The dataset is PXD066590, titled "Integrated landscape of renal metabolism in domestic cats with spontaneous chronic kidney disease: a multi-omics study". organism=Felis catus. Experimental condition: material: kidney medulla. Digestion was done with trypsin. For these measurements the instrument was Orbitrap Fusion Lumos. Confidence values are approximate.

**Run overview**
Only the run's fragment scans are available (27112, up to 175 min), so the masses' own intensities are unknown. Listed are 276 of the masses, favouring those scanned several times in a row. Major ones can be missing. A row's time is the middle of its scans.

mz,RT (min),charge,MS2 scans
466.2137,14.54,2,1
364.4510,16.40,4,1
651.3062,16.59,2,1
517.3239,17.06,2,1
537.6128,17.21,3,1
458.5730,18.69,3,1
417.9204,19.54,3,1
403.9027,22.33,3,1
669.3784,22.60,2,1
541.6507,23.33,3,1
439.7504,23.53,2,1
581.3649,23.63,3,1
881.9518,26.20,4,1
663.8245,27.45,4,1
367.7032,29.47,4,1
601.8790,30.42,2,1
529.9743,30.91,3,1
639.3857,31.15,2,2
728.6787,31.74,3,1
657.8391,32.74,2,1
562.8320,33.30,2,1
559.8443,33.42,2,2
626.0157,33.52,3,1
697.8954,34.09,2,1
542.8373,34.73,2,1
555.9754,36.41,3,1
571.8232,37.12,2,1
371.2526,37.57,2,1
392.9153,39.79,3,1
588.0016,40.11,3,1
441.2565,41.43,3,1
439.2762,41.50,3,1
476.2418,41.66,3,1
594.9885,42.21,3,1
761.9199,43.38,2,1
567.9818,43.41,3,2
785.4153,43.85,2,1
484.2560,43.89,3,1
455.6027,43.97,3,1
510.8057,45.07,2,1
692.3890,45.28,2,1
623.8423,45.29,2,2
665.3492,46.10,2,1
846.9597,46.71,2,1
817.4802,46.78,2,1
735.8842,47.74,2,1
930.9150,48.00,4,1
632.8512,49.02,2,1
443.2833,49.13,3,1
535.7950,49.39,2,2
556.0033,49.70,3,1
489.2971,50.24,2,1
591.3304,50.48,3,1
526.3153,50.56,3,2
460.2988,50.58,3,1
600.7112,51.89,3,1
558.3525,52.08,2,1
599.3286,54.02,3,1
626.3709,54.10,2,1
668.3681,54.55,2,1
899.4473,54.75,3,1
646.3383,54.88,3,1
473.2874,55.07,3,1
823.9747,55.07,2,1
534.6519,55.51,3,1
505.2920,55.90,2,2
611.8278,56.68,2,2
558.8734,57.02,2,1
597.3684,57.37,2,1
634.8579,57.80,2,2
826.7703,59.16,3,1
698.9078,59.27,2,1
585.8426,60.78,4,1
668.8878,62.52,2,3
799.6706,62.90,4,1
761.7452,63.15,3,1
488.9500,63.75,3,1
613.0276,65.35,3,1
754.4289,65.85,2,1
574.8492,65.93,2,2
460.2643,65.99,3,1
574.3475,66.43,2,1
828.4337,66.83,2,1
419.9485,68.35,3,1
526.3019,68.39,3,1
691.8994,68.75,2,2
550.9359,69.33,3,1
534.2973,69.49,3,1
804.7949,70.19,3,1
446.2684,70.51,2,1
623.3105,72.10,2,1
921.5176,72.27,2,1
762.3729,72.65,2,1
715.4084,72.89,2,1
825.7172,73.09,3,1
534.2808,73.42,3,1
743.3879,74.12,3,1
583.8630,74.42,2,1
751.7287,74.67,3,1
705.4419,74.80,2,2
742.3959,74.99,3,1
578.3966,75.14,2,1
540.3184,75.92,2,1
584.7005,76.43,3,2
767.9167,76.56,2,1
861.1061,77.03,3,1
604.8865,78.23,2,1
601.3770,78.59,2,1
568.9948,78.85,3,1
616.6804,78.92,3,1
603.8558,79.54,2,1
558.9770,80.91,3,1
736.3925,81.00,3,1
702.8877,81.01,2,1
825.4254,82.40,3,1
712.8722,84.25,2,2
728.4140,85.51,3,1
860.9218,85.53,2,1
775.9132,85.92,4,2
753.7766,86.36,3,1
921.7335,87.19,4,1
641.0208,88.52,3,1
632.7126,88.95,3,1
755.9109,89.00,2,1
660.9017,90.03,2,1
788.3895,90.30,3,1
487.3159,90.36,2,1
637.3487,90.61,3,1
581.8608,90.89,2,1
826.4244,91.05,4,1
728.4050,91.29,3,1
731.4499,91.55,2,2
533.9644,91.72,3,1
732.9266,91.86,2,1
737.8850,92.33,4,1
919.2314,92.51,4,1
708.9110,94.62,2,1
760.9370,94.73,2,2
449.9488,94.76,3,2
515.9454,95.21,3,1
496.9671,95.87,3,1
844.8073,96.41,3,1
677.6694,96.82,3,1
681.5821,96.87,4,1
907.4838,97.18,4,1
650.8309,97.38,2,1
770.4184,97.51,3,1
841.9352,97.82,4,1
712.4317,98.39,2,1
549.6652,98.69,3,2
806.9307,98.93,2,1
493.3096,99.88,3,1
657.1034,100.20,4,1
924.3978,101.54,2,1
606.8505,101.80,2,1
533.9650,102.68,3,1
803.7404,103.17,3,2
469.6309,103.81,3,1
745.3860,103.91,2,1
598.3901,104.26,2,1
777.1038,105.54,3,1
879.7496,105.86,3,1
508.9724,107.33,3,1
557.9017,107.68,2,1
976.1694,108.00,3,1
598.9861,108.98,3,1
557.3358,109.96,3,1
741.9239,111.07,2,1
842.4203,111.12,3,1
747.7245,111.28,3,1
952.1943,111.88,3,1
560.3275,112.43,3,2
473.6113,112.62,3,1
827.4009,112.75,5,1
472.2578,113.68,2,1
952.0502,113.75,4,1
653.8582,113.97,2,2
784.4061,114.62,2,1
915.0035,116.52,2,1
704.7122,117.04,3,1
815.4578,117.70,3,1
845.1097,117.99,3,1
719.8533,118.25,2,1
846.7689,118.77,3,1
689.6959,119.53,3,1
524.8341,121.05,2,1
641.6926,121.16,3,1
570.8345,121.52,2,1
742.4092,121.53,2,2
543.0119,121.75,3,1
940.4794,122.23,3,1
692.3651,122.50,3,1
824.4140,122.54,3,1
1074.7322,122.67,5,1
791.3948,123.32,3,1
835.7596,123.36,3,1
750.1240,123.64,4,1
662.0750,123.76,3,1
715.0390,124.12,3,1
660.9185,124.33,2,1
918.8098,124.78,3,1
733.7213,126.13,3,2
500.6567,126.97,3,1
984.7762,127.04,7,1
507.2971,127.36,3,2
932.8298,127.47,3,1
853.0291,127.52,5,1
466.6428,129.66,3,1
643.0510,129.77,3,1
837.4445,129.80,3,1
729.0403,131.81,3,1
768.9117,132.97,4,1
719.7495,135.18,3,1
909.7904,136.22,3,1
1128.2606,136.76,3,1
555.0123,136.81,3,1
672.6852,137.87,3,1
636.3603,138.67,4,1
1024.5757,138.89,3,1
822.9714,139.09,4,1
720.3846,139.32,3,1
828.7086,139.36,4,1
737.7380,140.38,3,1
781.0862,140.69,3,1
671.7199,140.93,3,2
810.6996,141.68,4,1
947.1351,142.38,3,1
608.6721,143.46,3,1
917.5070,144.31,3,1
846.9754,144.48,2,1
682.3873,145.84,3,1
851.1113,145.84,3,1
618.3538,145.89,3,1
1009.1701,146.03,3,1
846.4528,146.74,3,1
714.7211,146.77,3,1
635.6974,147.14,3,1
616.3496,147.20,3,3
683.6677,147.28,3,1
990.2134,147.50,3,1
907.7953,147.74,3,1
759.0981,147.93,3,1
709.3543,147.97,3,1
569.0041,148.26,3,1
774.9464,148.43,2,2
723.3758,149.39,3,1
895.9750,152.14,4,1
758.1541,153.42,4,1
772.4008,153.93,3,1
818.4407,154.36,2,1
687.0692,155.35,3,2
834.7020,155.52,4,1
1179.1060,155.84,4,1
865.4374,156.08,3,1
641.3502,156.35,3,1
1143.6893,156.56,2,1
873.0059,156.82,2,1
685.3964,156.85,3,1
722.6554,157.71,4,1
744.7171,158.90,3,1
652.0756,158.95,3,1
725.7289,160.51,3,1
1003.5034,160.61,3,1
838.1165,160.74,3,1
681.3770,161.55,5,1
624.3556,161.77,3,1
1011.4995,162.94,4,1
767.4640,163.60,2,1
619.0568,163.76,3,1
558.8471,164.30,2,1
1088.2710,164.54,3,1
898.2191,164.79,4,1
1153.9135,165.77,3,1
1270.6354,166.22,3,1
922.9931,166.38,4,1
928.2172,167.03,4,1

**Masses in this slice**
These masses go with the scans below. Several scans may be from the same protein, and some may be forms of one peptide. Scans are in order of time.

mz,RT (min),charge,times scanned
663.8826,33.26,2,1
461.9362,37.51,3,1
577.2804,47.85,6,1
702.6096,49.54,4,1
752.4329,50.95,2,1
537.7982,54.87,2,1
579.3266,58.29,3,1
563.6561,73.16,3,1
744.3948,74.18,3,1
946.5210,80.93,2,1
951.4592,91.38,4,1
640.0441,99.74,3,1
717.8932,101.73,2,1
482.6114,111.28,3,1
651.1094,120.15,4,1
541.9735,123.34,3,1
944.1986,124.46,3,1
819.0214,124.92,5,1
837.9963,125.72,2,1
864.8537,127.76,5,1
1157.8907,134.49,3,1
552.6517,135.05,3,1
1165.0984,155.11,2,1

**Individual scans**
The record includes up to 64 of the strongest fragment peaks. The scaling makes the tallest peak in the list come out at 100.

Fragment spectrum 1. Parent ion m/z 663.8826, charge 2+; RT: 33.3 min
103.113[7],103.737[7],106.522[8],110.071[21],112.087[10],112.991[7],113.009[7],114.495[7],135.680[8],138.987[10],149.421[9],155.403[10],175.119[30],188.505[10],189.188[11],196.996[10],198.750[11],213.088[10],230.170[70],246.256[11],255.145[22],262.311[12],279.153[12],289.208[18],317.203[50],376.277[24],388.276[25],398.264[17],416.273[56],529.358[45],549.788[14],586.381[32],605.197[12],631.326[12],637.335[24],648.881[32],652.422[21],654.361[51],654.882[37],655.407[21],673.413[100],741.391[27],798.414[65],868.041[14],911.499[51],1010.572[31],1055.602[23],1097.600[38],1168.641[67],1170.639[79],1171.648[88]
Ranked matches:
#1 (tmt)-SVLGSPPTSPR	0.99
Explained peaks: {"b5": 673.413, "cleaved tag": 230.170, "y8": 798.414, "b2": 416.273, "y9": 911.499, "y6": 654.361, "b1": 317.203, "b3": 529.358, "p-H2O²⁺": 654.882, "b4": 586.381, "y10": 1010.572, "y1": 175.119, "y7": 741.391, "a2": 388.276, "y6-NH3": 637.335, "b9": 1055.602, "y2-NH3": 255.145, "b5-H2O": 655.407, "a1": 289.208, "b2-H2O": 398.264, "y5²⁺": 279.153, "R-NH3 immonium": 112.087}

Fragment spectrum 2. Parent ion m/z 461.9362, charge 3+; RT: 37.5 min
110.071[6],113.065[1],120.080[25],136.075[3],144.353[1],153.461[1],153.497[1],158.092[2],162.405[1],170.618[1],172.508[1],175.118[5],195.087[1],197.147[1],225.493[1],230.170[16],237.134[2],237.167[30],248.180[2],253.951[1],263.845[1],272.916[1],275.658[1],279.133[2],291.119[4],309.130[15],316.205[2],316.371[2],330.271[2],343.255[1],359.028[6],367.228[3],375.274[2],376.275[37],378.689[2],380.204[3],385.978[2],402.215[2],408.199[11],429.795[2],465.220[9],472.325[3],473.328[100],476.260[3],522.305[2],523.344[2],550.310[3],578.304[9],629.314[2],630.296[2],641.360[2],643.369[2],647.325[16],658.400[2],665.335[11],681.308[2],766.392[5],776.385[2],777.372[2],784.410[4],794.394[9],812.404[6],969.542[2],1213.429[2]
Ranked matches:
#1 NGHVGISFVPK(tmt)	0.99
Explained peaks: {"y2": 473.328, "y1": 376.275, "y2²⁺": 237.167, "F immonium": 120.080, "b7-H2O": 647.325, "cleaved tag": 230.170, "b3": 309.130, "b7": 665.335, "b4": 408.199, "b8-H2O": 794.394, "b5": 465.220, "b6": 578.304, "H immonium": 110.071, "b8": 812.404, "a8": 784.410, "b3-H2O": 291.119, "a4": 380.204, "a6": 550.310, "int HV": 237.134, "int GH": 195.087}

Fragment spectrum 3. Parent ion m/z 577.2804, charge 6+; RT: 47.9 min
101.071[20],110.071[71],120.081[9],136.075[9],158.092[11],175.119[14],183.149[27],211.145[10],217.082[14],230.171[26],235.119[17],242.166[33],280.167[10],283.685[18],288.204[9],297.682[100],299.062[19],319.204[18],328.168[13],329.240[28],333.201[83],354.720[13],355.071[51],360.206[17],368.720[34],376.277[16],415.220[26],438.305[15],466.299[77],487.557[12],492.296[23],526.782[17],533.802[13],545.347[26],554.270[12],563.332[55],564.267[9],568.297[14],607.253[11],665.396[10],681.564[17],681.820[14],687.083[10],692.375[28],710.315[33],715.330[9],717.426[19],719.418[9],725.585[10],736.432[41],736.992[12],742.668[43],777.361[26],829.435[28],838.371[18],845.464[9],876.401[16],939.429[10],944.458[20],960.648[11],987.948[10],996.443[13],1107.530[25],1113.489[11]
Ranked matches:
#1 (tmt)-VHQAAPLSEAPHDDAHGNFQYDHEAFLGR	0.99
Explained peaks: {"b3²⁺": 297.682, "b4²⁺": 333.201, "b2": 466.299, "H immonium": 110.071, "y5": 563.332, "y19³⁺": 742.668, "b5": 736.432, "b5²⁺": 368.720, "y18³⁺": 710.315, "b1": 329.240, "y7": 829.435, "y6": 692.375, "int PL-CO": 183.149, "y13²⁺": 777.361, "y7²⁺": 415.220, "cleaved tag": 230.171, "y9": 1107.530, "y4": 492.296, "Q immonium": 101.071, "y8": 944.458, "y22³⁺": 838.371, "int PH": 235.119, "b5-NH3²⁺": 360.206, "a2": 438.305, "int SE": 217.082, "y1": 175.119, "y17²⁺": 996.443, "y9²⁺": 554.270, "y1-NH3": 158.092, "y19²⁺": 1113.489, "int PL": 211.145, "b4": 665.396, "F immonium": 120.081, "y14³⁺": 564.267, "Y immonium": 136.075}

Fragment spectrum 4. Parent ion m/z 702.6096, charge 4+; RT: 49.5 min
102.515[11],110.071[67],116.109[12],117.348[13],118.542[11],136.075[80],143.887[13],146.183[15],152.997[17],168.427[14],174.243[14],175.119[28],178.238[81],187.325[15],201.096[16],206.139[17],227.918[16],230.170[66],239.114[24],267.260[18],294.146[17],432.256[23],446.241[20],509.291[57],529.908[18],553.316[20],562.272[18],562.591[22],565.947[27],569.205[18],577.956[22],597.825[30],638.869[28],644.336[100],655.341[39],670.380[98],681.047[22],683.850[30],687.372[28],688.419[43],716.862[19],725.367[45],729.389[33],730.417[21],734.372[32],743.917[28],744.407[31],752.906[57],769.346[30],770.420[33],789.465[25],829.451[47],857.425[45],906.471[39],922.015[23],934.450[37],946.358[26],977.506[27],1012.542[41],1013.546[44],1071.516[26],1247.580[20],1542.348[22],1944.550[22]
Ranked matches:
#1 (tmt)-KTHIQDNQDGTYTVAYVPDVTGR	0.85
Explained peaks: {"y6": 644.336, "Y immonium": 136.075, "H immonium": 110.071, "cleaved tag": 230.170, "b11-H2O²⁺": 725.367, "b13-H2O²⁺": 857.425, "y8": 906.471, "b9²⁺": 655.341, "b11²⁺": 734.372, "b10²⁺": 683.850, "b8²⁺": 597.825, "y1": 175.119, "y9": 977.506, "y4": 432.256, "b13³⁺": 577.956}

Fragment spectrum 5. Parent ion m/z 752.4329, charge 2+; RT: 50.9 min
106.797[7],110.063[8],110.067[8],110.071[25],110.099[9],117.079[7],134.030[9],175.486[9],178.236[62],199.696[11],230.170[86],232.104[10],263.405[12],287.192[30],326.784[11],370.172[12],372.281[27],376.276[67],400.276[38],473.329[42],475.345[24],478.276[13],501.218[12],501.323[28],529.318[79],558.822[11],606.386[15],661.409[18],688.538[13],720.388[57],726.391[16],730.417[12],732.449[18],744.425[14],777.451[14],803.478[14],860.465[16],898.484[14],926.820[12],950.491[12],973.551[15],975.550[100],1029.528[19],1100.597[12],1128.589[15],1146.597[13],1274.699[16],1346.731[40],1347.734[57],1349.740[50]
Ranked matches:
#1 (tmt)-GIEPTGNMVK(tmt)	0.99
Explained peaks: {"y7": 975.550, "cleaved tag": 230.170, "b3": 529.318, "y1": 376.276, "b2": 400.276, "b1": 287.192, "a3": 501.323, "a2": 372.281, "y2": 475.345, "b8": 1029.528, "y3": 606.386, "b9": 1128.589, "y5": 777.451, "b7": 898.484, "a9": 1100.597, "int PTGN": 370.172}

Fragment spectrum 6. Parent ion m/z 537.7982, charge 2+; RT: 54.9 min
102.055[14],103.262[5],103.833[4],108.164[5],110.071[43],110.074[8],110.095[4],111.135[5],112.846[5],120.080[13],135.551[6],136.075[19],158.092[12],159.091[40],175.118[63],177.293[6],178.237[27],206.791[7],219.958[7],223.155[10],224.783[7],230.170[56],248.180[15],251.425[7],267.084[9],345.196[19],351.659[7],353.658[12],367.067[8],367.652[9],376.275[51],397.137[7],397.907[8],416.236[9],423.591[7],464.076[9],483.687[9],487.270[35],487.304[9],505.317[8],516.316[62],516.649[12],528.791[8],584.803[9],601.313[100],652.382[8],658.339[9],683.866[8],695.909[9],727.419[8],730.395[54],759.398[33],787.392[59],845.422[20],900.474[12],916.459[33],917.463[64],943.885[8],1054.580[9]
Ranked matches:
#1 (tmt)-DAANWLR	0.98
Explained peaks: {"b4": 601.313, "y1": 175.118, "b5": 787.392, "cleaved tag": 230.170, "y6": 730.395, "W immonium": 159.091, "b3": 487.270, "a5": 759.398, "b1": 345.196, "y1-NH3": 158.092, "b6": 900.474, "b2": 416.236, "p-H2O²⁺": 528.791}

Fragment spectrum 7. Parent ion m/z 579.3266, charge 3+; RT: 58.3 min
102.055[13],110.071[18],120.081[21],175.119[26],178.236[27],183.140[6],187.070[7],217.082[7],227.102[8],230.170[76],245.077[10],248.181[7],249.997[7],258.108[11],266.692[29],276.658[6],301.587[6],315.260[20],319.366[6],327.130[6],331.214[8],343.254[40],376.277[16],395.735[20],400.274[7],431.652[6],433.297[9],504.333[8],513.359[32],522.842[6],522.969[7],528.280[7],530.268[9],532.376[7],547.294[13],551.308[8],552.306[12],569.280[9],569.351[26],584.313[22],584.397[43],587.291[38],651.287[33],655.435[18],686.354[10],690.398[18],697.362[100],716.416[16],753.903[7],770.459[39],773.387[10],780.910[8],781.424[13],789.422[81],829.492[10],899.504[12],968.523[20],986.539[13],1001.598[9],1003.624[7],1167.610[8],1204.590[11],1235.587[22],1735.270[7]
Ranked matches:
#1 (tmt)-LPEFTEEEK(tmt)R	0.99
Explained peaks: {"y9²⁺": 697.362, "cleaved tag": 230.170, "b1": 343.254, "y2²⁺": 266.692, "b3": 569.351, "y1": 175.119, "y7²⁺": 584.313, "F immonium": 120.081, "a1": 315.260, "y4²⁺": 395.735, "b4": 716.416, "E immonium": 102.055, "b9²⁺": 781.424, "b8": 1204.590, "y3²⁺": 331.214, "y7": 1167.610, "y2": 532.376}

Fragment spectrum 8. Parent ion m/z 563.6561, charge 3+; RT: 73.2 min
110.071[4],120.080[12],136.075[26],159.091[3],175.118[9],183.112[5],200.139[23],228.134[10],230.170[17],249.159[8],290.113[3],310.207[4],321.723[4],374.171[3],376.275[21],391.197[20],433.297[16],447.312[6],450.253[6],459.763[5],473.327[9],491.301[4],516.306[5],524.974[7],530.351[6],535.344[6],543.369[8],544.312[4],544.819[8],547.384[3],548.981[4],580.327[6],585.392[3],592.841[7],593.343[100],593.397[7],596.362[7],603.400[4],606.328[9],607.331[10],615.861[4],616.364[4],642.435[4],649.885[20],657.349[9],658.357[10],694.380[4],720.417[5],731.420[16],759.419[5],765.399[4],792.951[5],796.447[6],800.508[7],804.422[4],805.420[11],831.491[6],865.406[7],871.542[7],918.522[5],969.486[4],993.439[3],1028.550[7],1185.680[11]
Ranked matches:
#1 NLYLPGLSPDK(tmt)SR	0.99
Explained peaks: {"y9²⁺": 593.343, "Y immonium": 136.075, "a2": 200.139, "b3": 391.197, "y10²⁺": 649.885, "cleaved tag": 230.170, "y11²⁺": 731.420, "y9": 1185.680, "b2": 228.134, "b6": 658.357, "y1": 175.118, "y8²⁺": 544.819, "y5": 831.491, "y6²⁺": 459.763, "y6": 918.522, "y7²⁺": 516.306, "y3²⁺": 310.207, "b3-NH3": 374.171}

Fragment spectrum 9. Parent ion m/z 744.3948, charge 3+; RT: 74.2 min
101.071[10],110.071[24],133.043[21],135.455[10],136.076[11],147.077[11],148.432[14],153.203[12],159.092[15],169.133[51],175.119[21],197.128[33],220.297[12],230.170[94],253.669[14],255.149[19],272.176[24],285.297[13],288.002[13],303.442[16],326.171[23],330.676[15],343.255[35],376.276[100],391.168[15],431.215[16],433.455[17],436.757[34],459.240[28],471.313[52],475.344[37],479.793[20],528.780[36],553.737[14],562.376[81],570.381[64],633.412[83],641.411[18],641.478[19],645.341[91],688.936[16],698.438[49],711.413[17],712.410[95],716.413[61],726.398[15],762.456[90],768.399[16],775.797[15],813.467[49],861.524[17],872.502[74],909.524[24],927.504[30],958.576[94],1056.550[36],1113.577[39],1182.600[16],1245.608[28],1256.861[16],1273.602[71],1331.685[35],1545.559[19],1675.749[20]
Ranked matches:
#1 (tmt)-IQVQDNEGC(cam)PVEASVK(tmt)	0.99
Explained peaks: {"y1": 376.276, "y7": 958.576, "cleaved tag": 230.170, "y5": 762.456, "y4": 633.412, "y3": 562.376, "b9": 1273.602, "b3": 570.381, "b2": 471.313, "int PV-CO": 169.133, "b5": 813.467, "b4": 698.438, "b8": 1113.577, "y2": 475.344, "b7": 1056.550, "b1": 343.255, "int PV": 197.128, "b6": 927.504, "a9": 1245.608, "int PVE": 326.171, "C(cam) immonium": 133.043, "y7²⁺": 479.793, "y6": 861.524, "Q immonium": 101.071}

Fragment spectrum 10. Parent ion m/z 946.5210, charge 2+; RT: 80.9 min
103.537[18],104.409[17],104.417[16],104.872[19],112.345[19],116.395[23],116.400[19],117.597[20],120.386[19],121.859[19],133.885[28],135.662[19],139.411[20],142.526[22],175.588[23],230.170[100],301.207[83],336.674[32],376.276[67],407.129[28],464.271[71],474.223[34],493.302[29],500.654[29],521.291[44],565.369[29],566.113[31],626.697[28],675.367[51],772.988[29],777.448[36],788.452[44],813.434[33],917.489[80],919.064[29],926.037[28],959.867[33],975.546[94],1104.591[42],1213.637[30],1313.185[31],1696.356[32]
Compared with scan 5, this peptide measures about 388.18 Da heavier. Shared peaks include scan 5's y1, y5 and y7. Moved by the same mass: scan 5's b1 to 675.367 (b5 here), b2 to 788.452 (b6 here), b3 to 917.489 (b7 here).
Ranked matches:
#1 (tmt)-AYGPGIEPTGNMVK(tmt)	0.99
Explained peaks: {"cleaved tag": 230.170, "y7": 975.546, "b1": 301.207, "b7": 917.489, "b2": 464.271, "y1": 376.276, "b5": 675.367, "b3": 521.291, "b6": 788.452, "y8": 1104.591, "y5": 777.448}

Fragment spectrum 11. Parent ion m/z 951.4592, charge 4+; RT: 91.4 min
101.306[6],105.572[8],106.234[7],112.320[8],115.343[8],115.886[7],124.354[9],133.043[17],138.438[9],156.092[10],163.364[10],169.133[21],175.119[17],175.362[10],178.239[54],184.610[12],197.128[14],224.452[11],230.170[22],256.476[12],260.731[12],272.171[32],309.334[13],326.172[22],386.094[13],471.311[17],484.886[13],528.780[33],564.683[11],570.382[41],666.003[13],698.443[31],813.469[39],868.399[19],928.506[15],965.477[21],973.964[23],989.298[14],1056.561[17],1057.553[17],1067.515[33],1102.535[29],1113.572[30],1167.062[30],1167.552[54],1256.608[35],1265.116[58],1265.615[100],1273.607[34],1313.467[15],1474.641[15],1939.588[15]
Ranked matches:
#1 (tmt)-IQVQDNEGC(cam)PVEASVK(tmt)DNGNGTYSC(cam)SYVPR isolated at M+1	0.90
Explained peaks: {"y21²⁺ 13C": 1265.615, "y21²⁺": 1265.116, "b3": 570.382, "b5": 813.469, "y21-NH3²⁺": 1256.608, "b9": 1273.607, "y2": 272.171, "b4": 698.443, "y19²⁺": 1167.062, "b8": 1113.572, "y18²⁺": 1102.535, "y15²⁺": 973.964, "int PVE": 326.172, "cleaved tag": 230.170, "int PV-CO": 169.133, "y7": 868.399, "C(cam) immonium": 133.043, "y1": 175.119, "b2": 471.311, "b7": 1056.561, "y13": 1474.641, "int PV": 197.128}

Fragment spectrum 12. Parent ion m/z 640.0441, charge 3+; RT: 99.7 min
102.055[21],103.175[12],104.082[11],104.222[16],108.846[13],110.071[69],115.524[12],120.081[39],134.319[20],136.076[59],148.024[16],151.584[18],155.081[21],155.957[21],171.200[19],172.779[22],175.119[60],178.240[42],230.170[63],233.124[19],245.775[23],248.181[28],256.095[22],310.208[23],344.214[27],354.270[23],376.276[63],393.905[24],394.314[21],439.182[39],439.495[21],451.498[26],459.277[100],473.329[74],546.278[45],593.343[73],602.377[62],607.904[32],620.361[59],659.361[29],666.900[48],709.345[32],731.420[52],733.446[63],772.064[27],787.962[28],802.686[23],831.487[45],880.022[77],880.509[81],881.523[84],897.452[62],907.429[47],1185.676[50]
Against scan 8, the neutral mass is about 229.16 Da heavier. The peaks in common include scan 8's y1, y3²⁺, y5, y9, y9²⁺ and y11²⁺. Shifted by that mass: scan 8's b3 to 620.361.
Ranked matches:
#1 (tmt)-NLYLPGLSPDK(tmt)SR	0.99
Explained peaks: {"y9²⁺": 593.343, "b4": 733.446, "cleaved tag": 230.170, "y3-NH3": 602.377, "y1": 175.119, "b3": 620.361, "Y immonium": 136.076, "y11²⁺": 731.420, "y9": 1185.676, "y5": 831.487, "y12²⁺": 787.962, "b1": 344.214, "y3²⁺": 310.208}

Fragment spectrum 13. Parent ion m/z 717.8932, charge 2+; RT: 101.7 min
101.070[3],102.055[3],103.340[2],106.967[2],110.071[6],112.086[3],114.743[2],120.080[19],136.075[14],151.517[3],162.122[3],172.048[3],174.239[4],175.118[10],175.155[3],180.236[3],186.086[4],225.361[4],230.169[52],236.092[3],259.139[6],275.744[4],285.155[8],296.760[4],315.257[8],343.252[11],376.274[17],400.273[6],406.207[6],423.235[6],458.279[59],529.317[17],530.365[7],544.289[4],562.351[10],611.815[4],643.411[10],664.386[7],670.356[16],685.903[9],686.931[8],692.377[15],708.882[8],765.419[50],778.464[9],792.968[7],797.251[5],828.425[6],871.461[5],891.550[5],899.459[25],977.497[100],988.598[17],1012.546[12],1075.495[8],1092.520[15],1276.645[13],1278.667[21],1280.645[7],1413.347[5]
Ranked matches:
#1 (tmt)-IDPDTGAIFTR	0.99
Explained peaks: {"y9": 977.497, "b2": 458.279, "cleaved tag": 230.169, "y7": 765.419, "b7": 899.459, "F immonium": 120.080, "b4": 670.356, "y10": 1092.520, "b8": 1012.546, "b1": 343.252, "y1": 175.118, "p-H2O²⁺": 708.882, "a1": 315.257, "y10-NH3": 1075.495, "y3": 423.235, "y3-NH3": 406.207, "y2-NH3": 259.139, "b6": 828.425, "a7": 871.461, "R-NH3 immonium": 112.086}

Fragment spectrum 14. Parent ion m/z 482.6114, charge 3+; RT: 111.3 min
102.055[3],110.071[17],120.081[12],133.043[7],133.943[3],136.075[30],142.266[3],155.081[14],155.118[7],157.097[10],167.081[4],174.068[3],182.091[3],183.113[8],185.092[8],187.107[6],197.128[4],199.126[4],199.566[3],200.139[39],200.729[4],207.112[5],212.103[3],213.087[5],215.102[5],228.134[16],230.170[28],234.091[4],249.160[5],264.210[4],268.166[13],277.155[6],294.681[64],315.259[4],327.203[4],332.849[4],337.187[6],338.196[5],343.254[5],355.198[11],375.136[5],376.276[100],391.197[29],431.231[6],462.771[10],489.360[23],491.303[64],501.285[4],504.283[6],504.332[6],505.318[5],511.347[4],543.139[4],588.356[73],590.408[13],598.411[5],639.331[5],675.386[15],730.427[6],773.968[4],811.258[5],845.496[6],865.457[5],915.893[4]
Against scan 8, the neutral mass is about 243.13 Da lighter. Recurring here: that scan's b2 and b3. Moved by the same mass, divided by the ion's charge: that scan's y5 to 588.356 (y3 here), y6 to 675.386 (y4 here), y6²⁺ to 338.196 (y4²⁺ here).
Ranked matches:
#1 NLYLPGLSPDK(tmt)	0.99
Explained peaks: {"y1": 376.276, "y3": 588.356, "y3²⁺": 294.681, "y2": 491.303, "a2": 200.139, "Y immonium": 136.075, "b3": 391.197, "cleaved tag": 230.170, "b2": 228.134, "y4": 675.386, "int PG": 155.081, "int LPG": 268.166, "int PGLS": 355.198, "y7-H2O²⁺": 462.771, "int SP-CO": 157.097, "int SP": 185.092, "int LY": 277.155, "b4": 504.283, "y6": 845.496, "int YLPG": 431.231, "y4²⁺": 338.196, "int PD": 213.087, "int LY-CO": 249.160, "int SP-H2O": 167.081}

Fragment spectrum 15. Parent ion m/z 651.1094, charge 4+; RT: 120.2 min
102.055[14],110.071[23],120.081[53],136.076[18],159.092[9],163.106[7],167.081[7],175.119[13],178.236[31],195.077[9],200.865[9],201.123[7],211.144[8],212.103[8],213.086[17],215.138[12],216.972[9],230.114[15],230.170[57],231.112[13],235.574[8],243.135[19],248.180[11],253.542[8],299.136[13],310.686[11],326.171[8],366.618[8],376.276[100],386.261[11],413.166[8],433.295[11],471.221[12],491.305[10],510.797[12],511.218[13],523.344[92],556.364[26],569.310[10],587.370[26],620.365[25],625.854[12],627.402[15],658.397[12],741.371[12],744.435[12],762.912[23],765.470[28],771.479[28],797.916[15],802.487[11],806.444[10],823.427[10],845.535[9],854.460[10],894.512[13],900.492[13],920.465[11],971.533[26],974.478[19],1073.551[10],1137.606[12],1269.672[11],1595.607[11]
Ranked matches:
#1 TQDPTK(tmt)APNSPDILEIEFK(tmt)	0.99
Explained peaks: {"y1": 376.276, "y2": 523.344, "cleaved tag": 230.170, "F immonium": 120.081, "y4": 765.470, "b7": 971.533, "int PTK(tmt)": 556.364, "b2-NH3": 213.086, "int PTK(tmt)A": 627.402, "b2": 230.114, "b13²⁺": 797.916, "E immonium": 102.055, "y5": 894.512, "b6": 900.492, "int PNSPD": 511.218, "int PNS": 299.136, "b12²⁺": 741.371, "b10": 1269.672, "b14²⁺": 854.460, "int PDI": 326.171, "b2-H2O": 212.103}

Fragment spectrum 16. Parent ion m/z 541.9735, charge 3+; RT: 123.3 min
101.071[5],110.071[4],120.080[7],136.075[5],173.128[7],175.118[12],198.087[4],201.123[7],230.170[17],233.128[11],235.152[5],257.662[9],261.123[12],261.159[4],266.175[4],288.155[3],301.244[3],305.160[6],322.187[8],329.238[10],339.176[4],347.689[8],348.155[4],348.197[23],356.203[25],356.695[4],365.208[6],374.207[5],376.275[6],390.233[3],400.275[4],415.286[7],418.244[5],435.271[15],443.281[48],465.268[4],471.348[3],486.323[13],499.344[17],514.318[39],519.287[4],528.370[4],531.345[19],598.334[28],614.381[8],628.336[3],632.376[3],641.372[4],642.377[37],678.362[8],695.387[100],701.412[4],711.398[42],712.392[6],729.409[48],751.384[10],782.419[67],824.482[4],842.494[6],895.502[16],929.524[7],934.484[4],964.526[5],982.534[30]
Ranked matches:
#1 (tmt)-VNAQSLSPYLFR	0.99
Explained peaks: {"y5": 695.387, "y6": 782.419, "b2": 443.281, "b5": 729.409, "b5-H2O": 711.398, "b3": 514.318, "b4": 642.377, "y8": 982.534, "y4": 598.334, "y5²⁺": 348.197, "cleaved tag": 230.170, "y7": 895.502, "y3": 435.271, "a3": 486.323, "int PY": 261.123, "y1": 175.118, "int PY-CO": 233.128, "b1": 329.238, "y5-NH3": 678.362, "a4": 614.381, "y2": 322.187, "a2": 415.286, "int SL-CO": 173.128, "F immonium": 120.080, "int SL": 201.123, "b7": 929.524, "y2-NH3": 305.160, "b6": 842.494, "int PYL": 374.207, "Y immonium": 136.075, "y8-H2O": 964.526, "Q immonium": 101.071, "y3-NH3": 418.244, "a5": 701.412, "int SPY": 348.155, "b6-H2O": 824.482, "int LF": 261.159, "a1": 301.244, "int SLS": 288.155}

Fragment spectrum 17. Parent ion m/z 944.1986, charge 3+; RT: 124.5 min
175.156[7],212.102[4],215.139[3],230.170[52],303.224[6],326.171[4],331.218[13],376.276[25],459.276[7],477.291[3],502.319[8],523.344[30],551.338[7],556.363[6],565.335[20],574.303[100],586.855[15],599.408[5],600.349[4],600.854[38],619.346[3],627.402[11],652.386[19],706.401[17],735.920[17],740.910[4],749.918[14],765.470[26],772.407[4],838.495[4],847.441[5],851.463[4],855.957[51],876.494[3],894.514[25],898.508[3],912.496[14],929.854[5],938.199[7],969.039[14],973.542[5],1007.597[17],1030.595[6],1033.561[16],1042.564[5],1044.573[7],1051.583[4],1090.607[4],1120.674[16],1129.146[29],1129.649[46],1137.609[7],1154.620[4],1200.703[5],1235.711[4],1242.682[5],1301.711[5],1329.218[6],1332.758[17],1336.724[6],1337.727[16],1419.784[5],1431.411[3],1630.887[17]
Against scan 15, the neutral mass is about 229.17 Da heavier. Recurring here: that scan's y1, y2, y4 and y5. Moved by the same mass, divided by the ion's charge: that scan's b2 to 459.276, b7 to 1200.703, b12²⁺ to 855.957, b13²⁺ to 912.496, b14²⁺ to 969.039.
Ranked matches:
#1 (tmt)-TQDPTK(tmt)APNSPDILEIEFK(tmt)	0.99
Explained peaks: {"b3": 574.303, "cleaved tag": 230.170, "b12²⁺": 855.957, "y16²⁺ 13C": 1129.649, "b7²⁺": 600.854, "y2": 523.344, "y16²⁺": 1129.146, "y4": 765.470, "y1": 376.276, "y5": 894.514, "b6²⁺": 565.335, "y3": 652.386, "y9": 1332.758, "y6": 1007.597, "y12": 1630.887, "b9²⁺": 706.401, "b15²⁺": 1033.561, "y7": 1120.674, "b14²⁺": 969.039, "b10²⁺": 749.918, "b13²⁺": 912.496, "b1": 331.218, "int PTK(tmt)A": 627.402, "b2": 459.276, "p-H2O³⁺": 938.199, "a1": 303.224, "int PTK(tmt)": 556.363, "y10": 1419.784, "b12-NH3²⁺": 847.441, "b7": 1200.703, "int PTK(tmt)APN": 838.495, "int PN": 212.102, "b5": 772.407, "y8": 1235.711, "b17²⁺": 1154.620, "b10-H2O²⁺": 740.910, "y13²⁺": 851.463, "int PDI": 326.171, "y5-H2O": 876.494}

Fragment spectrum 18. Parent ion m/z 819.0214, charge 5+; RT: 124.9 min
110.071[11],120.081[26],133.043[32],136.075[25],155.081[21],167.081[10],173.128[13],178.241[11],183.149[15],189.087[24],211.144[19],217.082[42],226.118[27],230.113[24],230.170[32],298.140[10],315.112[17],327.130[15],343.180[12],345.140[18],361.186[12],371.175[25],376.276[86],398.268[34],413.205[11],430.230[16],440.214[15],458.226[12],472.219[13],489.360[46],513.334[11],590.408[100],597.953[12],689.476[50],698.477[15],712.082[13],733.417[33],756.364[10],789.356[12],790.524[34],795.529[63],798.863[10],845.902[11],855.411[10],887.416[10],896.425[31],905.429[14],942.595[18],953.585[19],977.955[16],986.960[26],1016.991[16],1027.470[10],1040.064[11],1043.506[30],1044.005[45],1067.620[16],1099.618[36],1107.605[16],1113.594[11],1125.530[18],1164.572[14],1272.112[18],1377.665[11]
Ranked matches:
#1 SEAGLPAEVHIQDHGDGTHTITYIPLC(cam)PGAYTVTIK(tmt)	0.90
Explained peaks: {"y3": 590.408, "y1": 376.276, "y4": 689.476, "y2": 489.360, "b2": 217.082, "y5": 790.524, "cleaved tag": 230.170, "C(cam) immonium": 133.043, "int PGA": 226.118, "Y immonium": 136.075, "int PLC(cam)": 371.175, "a2": 189.087, "y6": 953.585, "b24²⁺": 1272.112, "b22-NH3²⁺": 1125.530, "b4": 345.140, "int C(cam)PG": 315.112, "a5": 430.230, "b4-H2O": 327.130, "b5-H2O": 440.214, "b5": 458.226, "H immonium": 110.071, "int PAE": 298.140, "b22³⁺": 756.364}

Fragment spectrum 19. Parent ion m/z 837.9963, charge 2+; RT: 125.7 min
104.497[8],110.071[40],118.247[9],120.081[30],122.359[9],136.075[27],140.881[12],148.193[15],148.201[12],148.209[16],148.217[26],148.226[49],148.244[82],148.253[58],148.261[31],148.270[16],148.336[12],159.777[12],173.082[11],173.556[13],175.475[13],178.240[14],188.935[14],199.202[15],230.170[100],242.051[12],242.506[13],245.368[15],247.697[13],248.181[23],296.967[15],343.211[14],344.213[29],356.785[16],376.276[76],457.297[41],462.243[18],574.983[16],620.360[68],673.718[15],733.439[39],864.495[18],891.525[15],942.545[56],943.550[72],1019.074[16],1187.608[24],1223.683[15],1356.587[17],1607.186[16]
Compared with scan 14, the neutral mass is about 229.17 Da heavier. Recurring here: that scan's y1. Moved by the same mass: scan 14's b2 to 457.297, b3 to 620.360, b4 to 733.439.
Ranked matches:
#1 (tmt)-NLYLPGLSPDK(tmt)	0.98
Explained peaks: {"cleaved tag": 230.170, "y1": 376.276, "b3": 620.360, "y7": 942.545, "b2": 457.297, "b4": 733.439, "b1": 344.213, "Y immonium": 136.075}

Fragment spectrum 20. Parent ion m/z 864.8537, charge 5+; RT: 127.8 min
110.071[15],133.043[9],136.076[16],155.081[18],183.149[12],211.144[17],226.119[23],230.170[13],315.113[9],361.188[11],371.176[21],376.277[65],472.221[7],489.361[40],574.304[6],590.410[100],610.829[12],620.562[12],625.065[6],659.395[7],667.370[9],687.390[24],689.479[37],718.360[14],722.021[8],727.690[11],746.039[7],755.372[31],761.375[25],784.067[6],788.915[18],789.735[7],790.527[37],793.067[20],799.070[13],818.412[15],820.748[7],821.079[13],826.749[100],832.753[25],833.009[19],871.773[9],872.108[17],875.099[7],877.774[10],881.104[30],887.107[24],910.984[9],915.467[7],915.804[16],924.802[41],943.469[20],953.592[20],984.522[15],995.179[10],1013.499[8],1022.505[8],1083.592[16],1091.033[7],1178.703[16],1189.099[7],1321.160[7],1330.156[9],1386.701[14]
Compared with scan 18, this peptide measures about 229.16 Da heavier. Recurring here: that scan's y1, y2, y3, y4, y5 and y6. Shifted by that mass, divided by the ion's charge: scan 18's b4 to 574.304, b5 to 687.390, b22³⁺ to 832.753, b24²⁺ to 1386.701.
Ranked matches:
#1 (tmt)-SEAGLPAEVHIQDHGDGTHTITYIPLC(cam)PGAYTVTIK(tmt)	0.99
Explained peaks: {"y3": 590.410, "y1": 376.277, "b24³⁺": 924.802, "y2": 489.361, "y4": 689.479, "y5": 790.527, "b22³⁺": 832.753, "b20³⁺": 761.375, "b5": 687.390, "b23³⁺": 887.107, "int PGA": 226.119, "int PLC(cam)": 371.176, "b16²⁺": 943.469, "y6": 953.592, "b13²⁺": 788.915, "int PG": 155.081, "int LP": 211.144, "b9": 1083.592, "Y immonium": 136.076, "y9": 1178.703, "b8": 984.522, "H immonium": 110.071, "b24²⁺": 1386.701, "b21³⁺": 799.070, "cleaved tag": 230.170, "int LP-CO": 183.149, "b10²⁺": 610.829, "b19³⁺": 727.690, "C(cam) immonium": 133.043, "int C(cam)PG": 315.113, "b11²⁺": 667.370, "b23²⁺": 1330.156, "b18-H2O²⁺": 1013.499, "b18²⁺": 1022.505, "b21-H2O²⁺": 1189.099, "b19²⁺": 1091.033, "a5": 659.395, "b23-H2O²⁺": 1321.160, "b4": 574.304}

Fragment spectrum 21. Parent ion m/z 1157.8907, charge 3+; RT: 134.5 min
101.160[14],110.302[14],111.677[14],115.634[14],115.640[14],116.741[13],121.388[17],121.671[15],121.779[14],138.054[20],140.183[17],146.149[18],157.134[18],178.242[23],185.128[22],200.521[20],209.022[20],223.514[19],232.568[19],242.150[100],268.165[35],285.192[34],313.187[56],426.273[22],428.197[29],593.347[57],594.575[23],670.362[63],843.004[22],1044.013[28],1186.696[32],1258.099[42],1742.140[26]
Ranked matches:
#1 ALGALVDSC(cam)APGLC(cam)PDWDSWDASK(tmt)PVNNAR	0.60
Explained peaks: {"b3": 242.150, "y6": 670.362, "y9²⁺": 593.347, "b4": 313.187, "int PGL": 268.165, "a4": 285.192, "int PGLC(cam)": 428.197, "y16²⁺": 1044.013, "b2": 185.128, "b5": 426.273, "a2": 157.134}

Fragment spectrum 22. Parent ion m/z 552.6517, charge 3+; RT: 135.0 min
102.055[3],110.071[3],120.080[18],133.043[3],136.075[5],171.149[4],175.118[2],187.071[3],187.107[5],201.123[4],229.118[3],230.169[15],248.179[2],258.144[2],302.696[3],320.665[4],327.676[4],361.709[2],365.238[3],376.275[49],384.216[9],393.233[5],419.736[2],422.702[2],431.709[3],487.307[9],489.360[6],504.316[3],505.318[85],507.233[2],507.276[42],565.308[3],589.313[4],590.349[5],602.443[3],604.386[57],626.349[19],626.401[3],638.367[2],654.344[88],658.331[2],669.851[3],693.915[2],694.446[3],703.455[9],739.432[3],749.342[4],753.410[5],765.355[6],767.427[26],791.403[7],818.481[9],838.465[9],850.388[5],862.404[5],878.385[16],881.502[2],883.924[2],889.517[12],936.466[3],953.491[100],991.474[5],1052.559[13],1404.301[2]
Ranked matches:
#1 (tmt)-YNFIADVVEK(tmt)	0.99
Explained peaks: {"b6": 953.491, "b3": 654.344, "y2": 505.318, "y3": 604.386, "y1": 376.275, "b2": 507.276, "b4": 767.427, "a3": 626.349, "F immonium": 120.080, "cleaved tag": 230.169, "b7": 1052.559, "y6": 889.517, "y2-H2O": 487.307, "b5": 838.465, "y5": 818.481, "y4": 703.455, "Y immonium": 136.075, "b1": 393.233, "int VE-CO": 201.123, "a4": 739.432, "b6-NH3": 936.466, "y3²⁺": 302.696, "int AD": 187.071, "a1": 365.238, "E immonium": 102.055, "int VE": 229.118}

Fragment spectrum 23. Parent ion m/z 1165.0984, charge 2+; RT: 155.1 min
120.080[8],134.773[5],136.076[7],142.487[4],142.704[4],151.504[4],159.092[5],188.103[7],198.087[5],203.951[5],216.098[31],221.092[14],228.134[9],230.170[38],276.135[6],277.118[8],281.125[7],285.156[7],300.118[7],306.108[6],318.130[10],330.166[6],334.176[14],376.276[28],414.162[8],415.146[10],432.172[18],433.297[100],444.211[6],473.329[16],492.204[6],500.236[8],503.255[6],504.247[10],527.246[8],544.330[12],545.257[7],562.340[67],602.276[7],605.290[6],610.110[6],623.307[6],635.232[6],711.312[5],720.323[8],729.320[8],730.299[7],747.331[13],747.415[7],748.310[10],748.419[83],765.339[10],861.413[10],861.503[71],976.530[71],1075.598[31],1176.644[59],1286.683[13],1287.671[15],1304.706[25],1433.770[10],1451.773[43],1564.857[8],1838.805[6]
Ranked matches:
#1 YGINTTDIFQTVDLWEGK(tmt)	0.99
Explained peaks: {"y2": 433.297, "y4": 748.419, "y5": 861.503, "y6": 976.530, "y3": 562.340, "y8": 1176.644, "y10": 1451.773, "cleaved tag": 230.170, "y7": 1075.598, "int NT": 216.098, "y1": 376.276, "y9": 1304.706, "int NTTD": 432.172, "y9-NH3": 1287.671, "b3": 334.176, "b2": 221.092, "y9-H2O": 1286.683, "b7-H2O": 747.331, "y3-H2O": 544.330, "int DIFQ": 504.247, "y10-H2O": 1433.770, "b7": 765.339, "b7-NH3": 748.310, "int TTD": 318.130, "int IN": 228.134, "y11": 1564.857, "F immonium": 120.080, "int TTD-H2O": 300.118, "int NT-CO": 188.103, "int GIN": 285.156, "Y immonium": 136.076, "int FQ": 276.135, "int TDI": 330.166, "int QTVD": 444.211, "int NT-H2O": 198.087, "W immonium": 159.092}

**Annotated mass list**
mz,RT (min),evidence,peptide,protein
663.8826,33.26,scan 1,(tmt)-SVLGSPPTSPR,HTRA2
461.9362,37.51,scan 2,NGHVGISFVPK(tmt),FLNA
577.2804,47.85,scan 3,(tmt)-VHQAAPLSEAPHDDAHGNFQYDHEAFLGR,RCN3
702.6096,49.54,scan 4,(tmt)-KTHIQDNQDGTYTVAYVPDVTGR,FLNA
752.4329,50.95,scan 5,(tmt)-GIEPTGNMVK(tmt),FLNA
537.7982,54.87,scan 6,(tmt)-DAANWLR,CDH1
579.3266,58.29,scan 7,(tmt)-LPEFTEEEK(tmt)R,GBA3
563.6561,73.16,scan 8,NLYLPGLSPDK(tmt)SR,SPP2
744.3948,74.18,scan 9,(tmt)-IQVQDNEGC(cam)PVEASVK(tmt),FLNA
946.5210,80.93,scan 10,(tmt)-AYGPGIEPTGNMVK(tmt),FLNA
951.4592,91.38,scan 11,(tmt)-IQVQDNEGC(cam)PVEASVK(tmt)DNGNGTYSC(cam)SYVPR isolated at M+1,FLNA
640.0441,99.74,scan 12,(tmt)-NLYLPGLSPDK(tmt)SR,SPP2
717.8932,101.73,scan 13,(tmt)-IDPDTGAIFTR,CDH1
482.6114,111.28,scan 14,NLYLPGLSPDK(tmt),SPP2
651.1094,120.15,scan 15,TQDPTK(tmt)APNSPDILEIEFK(tmt),ASS1
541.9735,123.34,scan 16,(tmt)-VNAQSLSPYLFR,SPP2
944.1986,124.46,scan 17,(tmt)-TQDPTK(tmt)APNSPDILEIEFK(tmt),ASS1
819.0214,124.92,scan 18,SEAGLPAEVHIQDHGDGTHTITYIPLC(cam)PGAYTVTIK(tmt),FLNA
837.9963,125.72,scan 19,(tmt)-NLYLPGLSPDK(tmt),SPP2
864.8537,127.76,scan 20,(tmt)-SEAGLPAEVHIQDHGDGTHTITYIPLC(cam)PGAYTVTIK(tmt),FLNA
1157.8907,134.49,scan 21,ALGALVDSC(cam)APGLC(cam)PDWDSWDASK(tmt)PVNNAR (uncertain),"FLNA, if the peptide is right"
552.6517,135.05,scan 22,(tmt)-YNFIADVVEK(tmt),HTRA2
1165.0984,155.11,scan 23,YGINTTDIFQTVDLWEGK(tmt),TAGLN2

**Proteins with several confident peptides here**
- Scans 1 and 22: 2 peptides of PDZ domain-containing protein (HTRA2, A0ABI7YKA2). These scans cover residues 134-144 and 147-156 of its 458 residues.
- Scans 2, 4, 5, 9, 10, 11, 18 and 20: 7 peptides of Calponin-homology (CH) domain-containing protein (FLNA, A0ABI7VSR4). These scans cover residues 286-299, 709-738, 1199-1234, 1593-1615 and 2004-2014 of its 2647 residues. Scan 21 may belong here too.
- Scans 6 and 13: 2 peptides of Cadherin-1 (CDH1, A0ABI7W4I5). These scans cover residues 505-522 of its 860 residues.
- Scans 8, 12, 14, 16 and 19: 3 peptides of Secreted phosphoprotein 24 (SPP2, A0ABI8A913). These scans cover residues 85-96 and 195-207 of its 243 residues.